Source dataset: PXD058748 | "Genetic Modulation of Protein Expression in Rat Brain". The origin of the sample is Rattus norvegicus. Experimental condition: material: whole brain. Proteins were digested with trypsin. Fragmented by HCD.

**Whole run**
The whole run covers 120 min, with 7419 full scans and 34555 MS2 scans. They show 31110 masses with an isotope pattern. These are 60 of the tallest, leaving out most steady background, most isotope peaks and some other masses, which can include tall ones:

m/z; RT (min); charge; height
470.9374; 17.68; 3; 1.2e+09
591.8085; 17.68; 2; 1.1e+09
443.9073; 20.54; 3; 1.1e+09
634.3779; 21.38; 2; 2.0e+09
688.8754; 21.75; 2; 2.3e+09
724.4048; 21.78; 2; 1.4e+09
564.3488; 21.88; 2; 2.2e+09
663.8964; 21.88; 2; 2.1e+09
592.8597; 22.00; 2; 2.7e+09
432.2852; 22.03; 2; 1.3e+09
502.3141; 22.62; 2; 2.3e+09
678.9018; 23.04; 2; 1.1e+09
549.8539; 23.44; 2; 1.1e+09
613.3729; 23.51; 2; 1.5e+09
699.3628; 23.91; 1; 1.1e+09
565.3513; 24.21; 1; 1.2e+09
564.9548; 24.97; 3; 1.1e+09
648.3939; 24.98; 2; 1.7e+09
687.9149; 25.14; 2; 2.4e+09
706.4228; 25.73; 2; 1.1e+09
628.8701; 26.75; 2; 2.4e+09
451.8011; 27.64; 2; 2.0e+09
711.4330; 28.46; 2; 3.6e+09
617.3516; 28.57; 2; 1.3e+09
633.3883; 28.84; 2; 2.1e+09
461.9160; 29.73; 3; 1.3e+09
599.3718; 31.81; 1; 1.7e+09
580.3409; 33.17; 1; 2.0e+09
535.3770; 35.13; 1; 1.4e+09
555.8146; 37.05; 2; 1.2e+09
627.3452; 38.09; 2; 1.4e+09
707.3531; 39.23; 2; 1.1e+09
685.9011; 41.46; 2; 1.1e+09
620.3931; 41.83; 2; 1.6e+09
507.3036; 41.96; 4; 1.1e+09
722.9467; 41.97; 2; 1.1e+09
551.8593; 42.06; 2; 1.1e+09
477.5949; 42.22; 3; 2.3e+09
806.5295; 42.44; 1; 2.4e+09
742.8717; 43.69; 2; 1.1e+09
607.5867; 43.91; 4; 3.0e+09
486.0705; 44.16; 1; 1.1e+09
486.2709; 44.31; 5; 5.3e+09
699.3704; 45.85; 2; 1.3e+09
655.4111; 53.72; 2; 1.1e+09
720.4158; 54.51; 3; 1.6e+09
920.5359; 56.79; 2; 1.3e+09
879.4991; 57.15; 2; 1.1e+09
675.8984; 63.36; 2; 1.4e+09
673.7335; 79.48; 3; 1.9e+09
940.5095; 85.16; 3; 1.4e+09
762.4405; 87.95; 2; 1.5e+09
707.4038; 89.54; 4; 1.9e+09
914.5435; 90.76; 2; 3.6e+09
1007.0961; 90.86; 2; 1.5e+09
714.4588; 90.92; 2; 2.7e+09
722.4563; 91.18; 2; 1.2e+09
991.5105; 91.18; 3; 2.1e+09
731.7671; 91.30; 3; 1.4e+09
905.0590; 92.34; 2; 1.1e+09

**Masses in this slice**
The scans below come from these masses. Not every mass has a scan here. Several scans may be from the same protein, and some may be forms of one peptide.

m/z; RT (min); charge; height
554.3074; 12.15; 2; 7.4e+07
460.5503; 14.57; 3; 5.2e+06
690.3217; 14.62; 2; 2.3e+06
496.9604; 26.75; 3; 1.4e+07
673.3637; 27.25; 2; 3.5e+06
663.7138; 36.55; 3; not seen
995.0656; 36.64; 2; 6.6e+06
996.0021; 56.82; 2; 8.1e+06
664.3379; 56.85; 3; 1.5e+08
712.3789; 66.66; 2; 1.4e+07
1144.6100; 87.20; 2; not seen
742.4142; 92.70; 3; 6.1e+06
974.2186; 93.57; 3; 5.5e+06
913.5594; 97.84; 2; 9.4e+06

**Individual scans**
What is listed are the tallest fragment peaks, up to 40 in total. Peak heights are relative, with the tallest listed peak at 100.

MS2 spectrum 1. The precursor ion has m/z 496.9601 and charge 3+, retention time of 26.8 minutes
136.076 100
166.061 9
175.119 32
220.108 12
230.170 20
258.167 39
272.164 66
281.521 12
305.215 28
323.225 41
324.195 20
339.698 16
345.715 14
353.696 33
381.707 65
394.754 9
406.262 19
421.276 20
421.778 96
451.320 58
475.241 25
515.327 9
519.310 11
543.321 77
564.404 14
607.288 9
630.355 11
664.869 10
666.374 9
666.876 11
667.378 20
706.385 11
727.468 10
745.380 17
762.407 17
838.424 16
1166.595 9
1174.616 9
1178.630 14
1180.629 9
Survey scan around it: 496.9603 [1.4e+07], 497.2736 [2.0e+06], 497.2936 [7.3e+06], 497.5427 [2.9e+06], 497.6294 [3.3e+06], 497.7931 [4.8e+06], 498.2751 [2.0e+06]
Fragment matches:
m/z 451.320: y1
m/z 564.404: y2
m/z 727.468: y3
m/z 324.195: b3^2+
m/z 762.407: b4
m/z 381.707: b4^2+
m/z 630.355: b3-17
m/z 745.380: b4-17
m/z 136.076: imm Y
m/z 305.215: tag ion
ID: (tmtpro)-RGEDYLK(tmtpro)
Probability correct: 0.95

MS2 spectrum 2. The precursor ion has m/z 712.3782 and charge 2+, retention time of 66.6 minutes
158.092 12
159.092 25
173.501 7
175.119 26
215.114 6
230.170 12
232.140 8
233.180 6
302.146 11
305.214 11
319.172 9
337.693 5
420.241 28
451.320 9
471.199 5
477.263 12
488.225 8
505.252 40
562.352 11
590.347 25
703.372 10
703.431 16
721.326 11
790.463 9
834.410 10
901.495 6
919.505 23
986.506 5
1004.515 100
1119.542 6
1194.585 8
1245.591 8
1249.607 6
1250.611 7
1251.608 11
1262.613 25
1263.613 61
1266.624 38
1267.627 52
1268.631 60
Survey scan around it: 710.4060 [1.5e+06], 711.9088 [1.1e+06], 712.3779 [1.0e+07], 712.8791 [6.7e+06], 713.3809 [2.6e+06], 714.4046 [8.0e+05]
Fragment matches:
m/z 175.119: y1
m/z 232.140: y2
m/z 319.172: y3
m/z 505.252: y4
m/z 721.326: y6
m/z 834.410: y7
m/z 1004.515: y9
m/z 420.241: b1
m/z 477.263: b2
m/z 590.347: b3
m/z 703.431: b4
m/z 790.463: b5
m/z 919.505: b6
m/z 158.092: y1-17
m/z 215.114: y2-17
m/z 302.146: y3-17
m/z 488.225: y4-17
m/z 986.506: y9-18
m/z 901.495: b6-18
m/z 562.352: a3
m/z 703.372: precursor-18^2+
m/z 159.092: imm W
m/z 305.214: tag ion
ID: (tmtpro)-DGILSEWSGR
Probability correct: 0.99

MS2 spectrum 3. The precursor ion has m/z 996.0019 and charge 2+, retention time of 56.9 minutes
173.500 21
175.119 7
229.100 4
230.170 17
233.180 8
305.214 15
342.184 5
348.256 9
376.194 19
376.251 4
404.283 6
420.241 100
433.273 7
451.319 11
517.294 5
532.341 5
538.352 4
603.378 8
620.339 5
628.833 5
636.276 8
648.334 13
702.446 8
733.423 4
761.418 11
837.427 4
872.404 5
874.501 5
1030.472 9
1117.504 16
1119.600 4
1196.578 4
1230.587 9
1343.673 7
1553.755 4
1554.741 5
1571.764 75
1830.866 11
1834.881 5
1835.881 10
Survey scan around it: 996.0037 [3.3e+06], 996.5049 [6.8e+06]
Fragment matches:
m/z 175.119: y1
m/z 376.194: y4
m/z 636.276: y6
m/z 872.404: y8
m/z 1030.472: y10
m/z 1117.504: y11
m/z 1230.587: y12
m/z 1343.673: y13
m/z 1571.764: y15
m/z 420.241: b1
m/z 517.294: b2
m/z 648.334: b3
m/z 761.418: b4
m/z 874.501: b5
m/z 1119.600: b8
m/z 628.833: b9^2+
m/z 1553.755: y15-18
m/z 1554.741: y15-17
m/z 620.339: a3
m/z 733.423: a4
m/z 229.100: internal-PM
m/z 342.184: internal-PML
m/z 305.214: tag ion
ID: (tmtpro)-DPMLLSGTHVMEGSGR
Probability correct: 0.99

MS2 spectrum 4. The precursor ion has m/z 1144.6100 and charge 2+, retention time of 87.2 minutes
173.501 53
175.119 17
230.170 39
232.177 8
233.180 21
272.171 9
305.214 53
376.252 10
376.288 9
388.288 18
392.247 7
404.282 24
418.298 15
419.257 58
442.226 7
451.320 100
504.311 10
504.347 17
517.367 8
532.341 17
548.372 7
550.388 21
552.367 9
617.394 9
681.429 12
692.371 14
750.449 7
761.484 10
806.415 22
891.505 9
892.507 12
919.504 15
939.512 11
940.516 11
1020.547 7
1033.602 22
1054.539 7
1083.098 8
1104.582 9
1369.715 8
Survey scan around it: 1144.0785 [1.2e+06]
Fragment matches:
m/z 451.320: y1
m/z 550.388: y2
m/z 681.429: y3
m/z 939.512: y5
m/z 1054.539: y6
m/z 1369.715: y9
m/z 419.257: b1
m/z 532.341: b2
m/z 692.371: b3
m/z 806.415: b4
m/z 919.504: b5
m/z 1020.547: b6
m/z 504.347: a2
m/z 891.505: a5
m/z 305.214: tag ion
m/z 940.516: y5 13C
ID: (tmtpro)-NIC(cam)NITTLDEEMVK(tmtpro)
Probability correct: 0.99

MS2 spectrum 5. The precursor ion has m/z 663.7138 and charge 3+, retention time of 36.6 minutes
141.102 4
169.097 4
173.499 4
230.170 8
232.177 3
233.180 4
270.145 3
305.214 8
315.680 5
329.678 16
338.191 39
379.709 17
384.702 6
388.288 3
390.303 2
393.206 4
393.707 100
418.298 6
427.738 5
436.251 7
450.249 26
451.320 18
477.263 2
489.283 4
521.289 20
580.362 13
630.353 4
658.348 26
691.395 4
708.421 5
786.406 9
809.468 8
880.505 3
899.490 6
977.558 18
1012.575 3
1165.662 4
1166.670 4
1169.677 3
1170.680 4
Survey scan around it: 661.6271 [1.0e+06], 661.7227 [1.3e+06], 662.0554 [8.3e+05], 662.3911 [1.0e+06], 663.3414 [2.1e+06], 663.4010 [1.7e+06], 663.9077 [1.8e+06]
Fragment matches:
m/z 451.320: y1
m/z 580.362: y2
m/z 708.421: y3
m/z 809.468: y4
m/z 880.505: y5
m/z 977.558: y6
m/z 489.283: y6^2+
m/z 521.289: b2
m/z 658.348: b3
m/z 329.678: b3^2+
m/z 786.406: b4
m/z 393.707: b4^2+
m/z 899.490: b5
m/z 450.249: b5^2+
m/z 1012.575: b6
m/z 691.395: y3-17
m/z 384.702: b4-18^2+
m/z 630.353: a3
m/z 141.102: internal-PA-28
m/z 169.097: internal-PA
m/z 270.145: internal-PAT
m/z 305.214: tag ion
ID: (tmtpro)-TDHQLLPATQEK(tmtpro)
Probability correct: 0.99

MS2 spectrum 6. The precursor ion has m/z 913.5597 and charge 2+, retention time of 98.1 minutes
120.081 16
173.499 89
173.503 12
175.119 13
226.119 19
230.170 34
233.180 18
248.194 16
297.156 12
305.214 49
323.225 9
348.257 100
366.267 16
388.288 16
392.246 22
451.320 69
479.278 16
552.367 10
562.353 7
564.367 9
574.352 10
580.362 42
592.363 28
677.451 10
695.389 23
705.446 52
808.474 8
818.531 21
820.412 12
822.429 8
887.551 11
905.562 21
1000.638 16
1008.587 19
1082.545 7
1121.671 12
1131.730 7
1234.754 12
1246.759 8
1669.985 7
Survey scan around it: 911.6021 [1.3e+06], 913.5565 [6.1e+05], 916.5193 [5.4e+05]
Fragment matches:
m/z 451.320: y1
m/z 580.362: y2
m/z 695.389: y3
m/z 808.474: y4
m/z 1008.587: y6
m/z 1121.671: y7
m/z 1234.754: y8
m/z 392.246: b1
m/z 479.278: b2
m/z 592.363: b3
m/z 705.446: b4
m/z 818.531: b5
m/z 905.562: b6
m/z 1131.730: b8
m/z 1246.759: b9
m/z 562.353: y2-18
m/z 574.352: b3-18
m/z 887.551: b6-18
m/z 1000.638: b7-18
m/z 564.367: a3
m/z 677.451: a4
m/z 305.214: tag ion
ID: (tmtpro)-SSILLSLIDEK(tmtpro)
Probability correct: 0.99

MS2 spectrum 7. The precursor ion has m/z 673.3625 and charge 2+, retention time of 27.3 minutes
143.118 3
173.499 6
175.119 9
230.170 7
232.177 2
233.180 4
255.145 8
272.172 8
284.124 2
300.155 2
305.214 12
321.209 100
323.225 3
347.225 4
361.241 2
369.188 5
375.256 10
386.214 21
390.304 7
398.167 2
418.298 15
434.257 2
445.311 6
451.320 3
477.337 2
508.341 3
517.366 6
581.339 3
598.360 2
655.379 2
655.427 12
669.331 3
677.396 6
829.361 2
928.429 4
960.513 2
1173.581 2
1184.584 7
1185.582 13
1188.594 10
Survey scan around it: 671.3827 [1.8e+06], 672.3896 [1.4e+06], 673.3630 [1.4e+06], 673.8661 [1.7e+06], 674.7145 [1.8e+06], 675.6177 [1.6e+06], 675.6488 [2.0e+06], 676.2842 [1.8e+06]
Fragment matches:
m/z 175.119: y1
m/z 272.172: y2
m/z 386.214: y3
m/z 669.331: y6
m/z 829.361: y7
m/z 928.429: y8
m/z 418.298: b1
m/z 517.366: b2
m/z 677.396: b3
m/z 960.513: b6
m/z 255.145: y2-17
m/z 369.188: y3-17
m/z 390.304: a1
m/z 284.124: internal-PAD
m/z 398.167: internal-PADN
m/z 305.214: tag ion
ID: (tmtpro)-LVC(cam)PADNPR
Probability correct: 0.99

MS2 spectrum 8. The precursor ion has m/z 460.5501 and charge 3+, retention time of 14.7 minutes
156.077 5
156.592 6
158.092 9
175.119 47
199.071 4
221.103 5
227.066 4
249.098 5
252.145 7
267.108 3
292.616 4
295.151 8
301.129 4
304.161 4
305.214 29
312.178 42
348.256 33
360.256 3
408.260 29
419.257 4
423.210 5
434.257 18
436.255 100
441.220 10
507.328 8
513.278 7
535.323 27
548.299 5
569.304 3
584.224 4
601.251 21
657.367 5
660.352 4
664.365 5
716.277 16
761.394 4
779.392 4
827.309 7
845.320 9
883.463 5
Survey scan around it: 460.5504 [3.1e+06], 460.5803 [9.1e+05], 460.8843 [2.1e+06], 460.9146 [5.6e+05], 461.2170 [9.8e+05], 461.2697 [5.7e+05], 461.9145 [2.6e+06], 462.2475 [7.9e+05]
Fragment matches:
m/z 175.119: y1
m/z 312.178: y2
m/z 156.592: y2^2+
m/z 441.220: y3
m/z 601.251: y4
m/z 301.129: y4^2+
m/z 716.277: y5
m/z 845.320: y6
m/z 436.255: b1
m/z 535.323: b2
m/z 664.365: b3
m/z 779.392: b4
m/z 158.092: y1-17
m/z 295.151: y2-17
m/z 423.210: y3-18
m/z 584.224: y4-17
m/z 292.616: y4-17^2+
m/z 827.309: y6-18
m/z 408.260: a1
m/z 507.328: a2
m/z 249.098: internal-EH-18
m/z 267.108: internal-EH
m/z 305.214: tag ion
ID: (tmtpro)-MVEDC(cam)EHR
Probability correct: 0.99

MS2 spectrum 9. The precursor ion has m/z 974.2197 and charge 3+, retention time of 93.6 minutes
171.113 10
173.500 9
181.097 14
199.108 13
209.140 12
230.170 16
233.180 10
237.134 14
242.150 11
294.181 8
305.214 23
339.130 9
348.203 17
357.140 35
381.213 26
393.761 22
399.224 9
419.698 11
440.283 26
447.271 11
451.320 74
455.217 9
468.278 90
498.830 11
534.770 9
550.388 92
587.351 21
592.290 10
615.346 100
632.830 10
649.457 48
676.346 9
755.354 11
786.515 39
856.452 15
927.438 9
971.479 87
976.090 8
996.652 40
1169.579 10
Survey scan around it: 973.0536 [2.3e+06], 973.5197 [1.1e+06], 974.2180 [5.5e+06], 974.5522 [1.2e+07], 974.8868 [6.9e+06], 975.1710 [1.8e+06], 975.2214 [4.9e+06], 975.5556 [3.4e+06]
Fragment matches:
m/z 451.320: y1
m/z 550.388: y2
m/z 649.457: y3
m/z 786.515: y4
m/z 393.761: y4^2+
m/z 996.652: y6
m/z 498.830: y6^2+
m/z 468.278: b1
m/z 615.346: b2
m/z 856.452: b5
m/z 971.479: b6
m/z 1169.579: b8
m/z 440.283: a1
m/z 587.351: a2
m/z 171.113: internal-PT-28
m/z 181.097: internal-PT-18
m/z 199.108: internal-PT
m/z 209.140: internal-HV-28
m/z 237.134: internal-HV
m/z 242.150: internal-LQ
m/z 348.203: internal-PIH
m/z 357.140: internal-PGSD
m/z 399.224: internal-PTLS
m/z 447.271: internal-PIHV
m/z 305.214: tag ion
ID: (tmtpro)-YFPGSDPTLSVLQNTPIHVVK(tmtpro)
Probability correct: 0.99

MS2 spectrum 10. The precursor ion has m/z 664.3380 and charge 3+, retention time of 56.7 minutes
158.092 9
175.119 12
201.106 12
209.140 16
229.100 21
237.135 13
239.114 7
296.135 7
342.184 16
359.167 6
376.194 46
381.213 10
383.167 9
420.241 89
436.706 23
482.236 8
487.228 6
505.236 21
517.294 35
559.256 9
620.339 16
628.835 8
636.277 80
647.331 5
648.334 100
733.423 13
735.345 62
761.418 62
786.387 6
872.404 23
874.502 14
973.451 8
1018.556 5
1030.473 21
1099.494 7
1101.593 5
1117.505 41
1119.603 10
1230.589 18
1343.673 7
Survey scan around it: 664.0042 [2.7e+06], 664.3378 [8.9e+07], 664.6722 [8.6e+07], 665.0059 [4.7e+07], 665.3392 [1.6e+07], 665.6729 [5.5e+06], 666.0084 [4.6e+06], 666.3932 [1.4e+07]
The same neutral mass as scan 3, at another charge and at about the same time. Shared peaks include scan 3's y1, y4, y6, y8, y10, y11, y12 and y13.
Fragment matches:
m/z 175.119: y1
m/z 376.194: y4
m/z 505.236: y5
m/z 636.277: y6
m/z 735.345: y7
m/z 872.404: y8
m/z 436.706: y8^2+
m/z 973.451: y9
m/z 487.228: y9^2+
m/z 1030.473: y10
m/z 1117.505: y11
m/z 559.256: y11^2+
m/z 1230.589: y12
m/z 1343.673: y13
m/z 786.387: y15^2+
m/z 420.241: b1
m/z 517.294: b2
m/z 648.334: b3
m/z 761.418: b4
m/z 874.502: b5
m/z 1018.556: b7
m/z 1119.603: b8
m/z 628.835: b9^2+
m/z 158.092: y1-17
m/z 359.167: y4-17
m/z 1099.494: y11-18
m/z 1101.593: b8-18
m/z 620.339: a3
m/z 733.423: a4
m/z 201.106: internal-PM-28
m/z 209.140: internal-HV-28
m/z 229.100: internal-PM
m/z 237.135: internal-HV
m/z 239.114: internal-TH
m/z 296.135: internal-GTH
m/z 342.184: internal-PML
m/z 383.167: internal-SGTH
ID: (tmtpro)-DPMLLSGTHVMEGSGR
Probability correct: 0.99

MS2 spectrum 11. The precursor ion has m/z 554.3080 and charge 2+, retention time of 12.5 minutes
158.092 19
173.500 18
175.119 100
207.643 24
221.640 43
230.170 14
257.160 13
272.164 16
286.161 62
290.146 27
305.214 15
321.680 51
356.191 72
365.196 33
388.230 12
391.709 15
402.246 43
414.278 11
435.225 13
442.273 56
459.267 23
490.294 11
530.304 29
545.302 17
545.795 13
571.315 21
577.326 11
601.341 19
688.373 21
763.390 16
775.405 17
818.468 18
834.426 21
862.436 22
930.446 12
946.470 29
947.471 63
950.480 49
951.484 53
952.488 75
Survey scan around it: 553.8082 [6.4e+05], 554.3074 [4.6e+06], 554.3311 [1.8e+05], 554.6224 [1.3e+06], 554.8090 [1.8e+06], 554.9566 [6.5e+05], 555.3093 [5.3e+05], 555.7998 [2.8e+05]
Fragment matches:
m/z 175.119: y1
m/z 402.246: y4
m/z 490.294: b2
m/z 577.326: b3
m/z 763.390: b5
m/z 834.426: b6
m/z 158.092: y1-17
m/z 257.160: y2-17
m/z 545.302: precursor-18^2+
m/z 545.795: precursor-17^2+
m/z 305.214: tag ion
ID: (tmtpro)-NASEGAVR
Probability correct: 0.99

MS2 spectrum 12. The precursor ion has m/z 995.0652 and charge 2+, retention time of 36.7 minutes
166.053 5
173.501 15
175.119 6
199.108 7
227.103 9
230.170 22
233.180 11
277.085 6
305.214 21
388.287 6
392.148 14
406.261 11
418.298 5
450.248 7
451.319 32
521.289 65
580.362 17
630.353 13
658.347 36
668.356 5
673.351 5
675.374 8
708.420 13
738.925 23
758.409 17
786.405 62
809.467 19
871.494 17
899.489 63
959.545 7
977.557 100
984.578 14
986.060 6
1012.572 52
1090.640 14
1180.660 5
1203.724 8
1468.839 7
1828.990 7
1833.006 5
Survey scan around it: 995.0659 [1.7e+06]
The same neutral mass as scan 5, in a different charge state and at about the same time. Recurring here: scan 5's b4, b5, b6, y1, y2, y3, y4 and y6.
Fragment matches:
m/z 451.319: y1
m/z 580.362: y2
m/z 708.420: y3
m/z 809.467: y4
m/z 977.557: y6
m/z 1090.640: y7
m/z 1203.724: y8
m/z 1468.839: y10
m/z 406.261: b1
m/z 521.289: b2
m/z 658.347: b3
m/z 786.405: b4
m/z 899.489: b5
m/z 1012.572: b6
m/z 1180.660: b8
m/z 959.545: y6-18
m/z 630.353: a3
m/z 758.409: a4
m/z 871.494: a5
m/z 984.578: a6
m/z 986.060: precursor-18^2+
m/z 305.214: tag ion
ID: (tmtpro)-TDHQLLPATQEK(tmtpro)
Probability correct: 0.99

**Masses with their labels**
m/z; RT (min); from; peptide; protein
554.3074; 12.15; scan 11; (tmtpro)-NASEGAVR; Trappc8
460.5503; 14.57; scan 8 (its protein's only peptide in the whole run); (tmtpro)-MVEDC(cam)EHR; Glg1 (rests on one peptide)
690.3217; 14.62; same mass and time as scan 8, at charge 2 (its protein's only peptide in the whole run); (tmtpro)-MVEDC(cam)EHR; Glg1 (rests on one peptide)
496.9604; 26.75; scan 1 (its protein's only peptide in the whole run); (tmtpro)-RGEDYLK(tmtpro); Klhl22 (rests on one peptide)
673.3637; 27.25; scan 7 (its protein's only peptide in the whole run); (tmtpro)-LVC(cam)PADNPR; Vwf (rests on one peptide)
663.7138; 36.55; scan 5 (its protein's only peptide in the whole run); (tmtpro)-TDHQLLPATQEK(tmtpro); Tars3 (rests on one peptide)
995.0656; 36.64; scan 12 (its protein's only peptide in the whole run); (tmtpro)-TDHQLLPATQEK(tmtpro); Tars3 (rests on one peptide)
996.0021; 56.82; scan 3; (tmtpro)-DPMLLSGTHVMEGSGR; Atp2b2 (or a close relative)
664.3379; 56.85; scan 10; (tmtpro)-DPMLLSGTHVMEGSGR; Atp2b2 (or a close relative)
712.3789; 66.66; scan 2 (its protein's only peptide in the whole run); (tmtpro)-DGILSEWSGR; Fam91a1 (rests on one peptide)
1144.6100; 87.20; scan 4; (tmtpro)-NIC(cam)NITTLDEEMVK(tmtpro); Sacs
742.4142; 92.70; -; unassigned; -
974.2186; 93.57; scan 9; (tmtpro)-YFPGSDPTLSVLQNTPIHVVK(tmtpro); Sacs
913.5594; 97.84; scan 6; (tmtpro)-SSILLSLIDEK(tmtpro); Sacs

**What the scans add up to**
- Scans 4, 6 and 9: 3 peptides of Sacsin (Sacs, D4A1D3). These scans cover residues 2195-2205, 2943-2963 and 3764-3777 of its 4590 residues.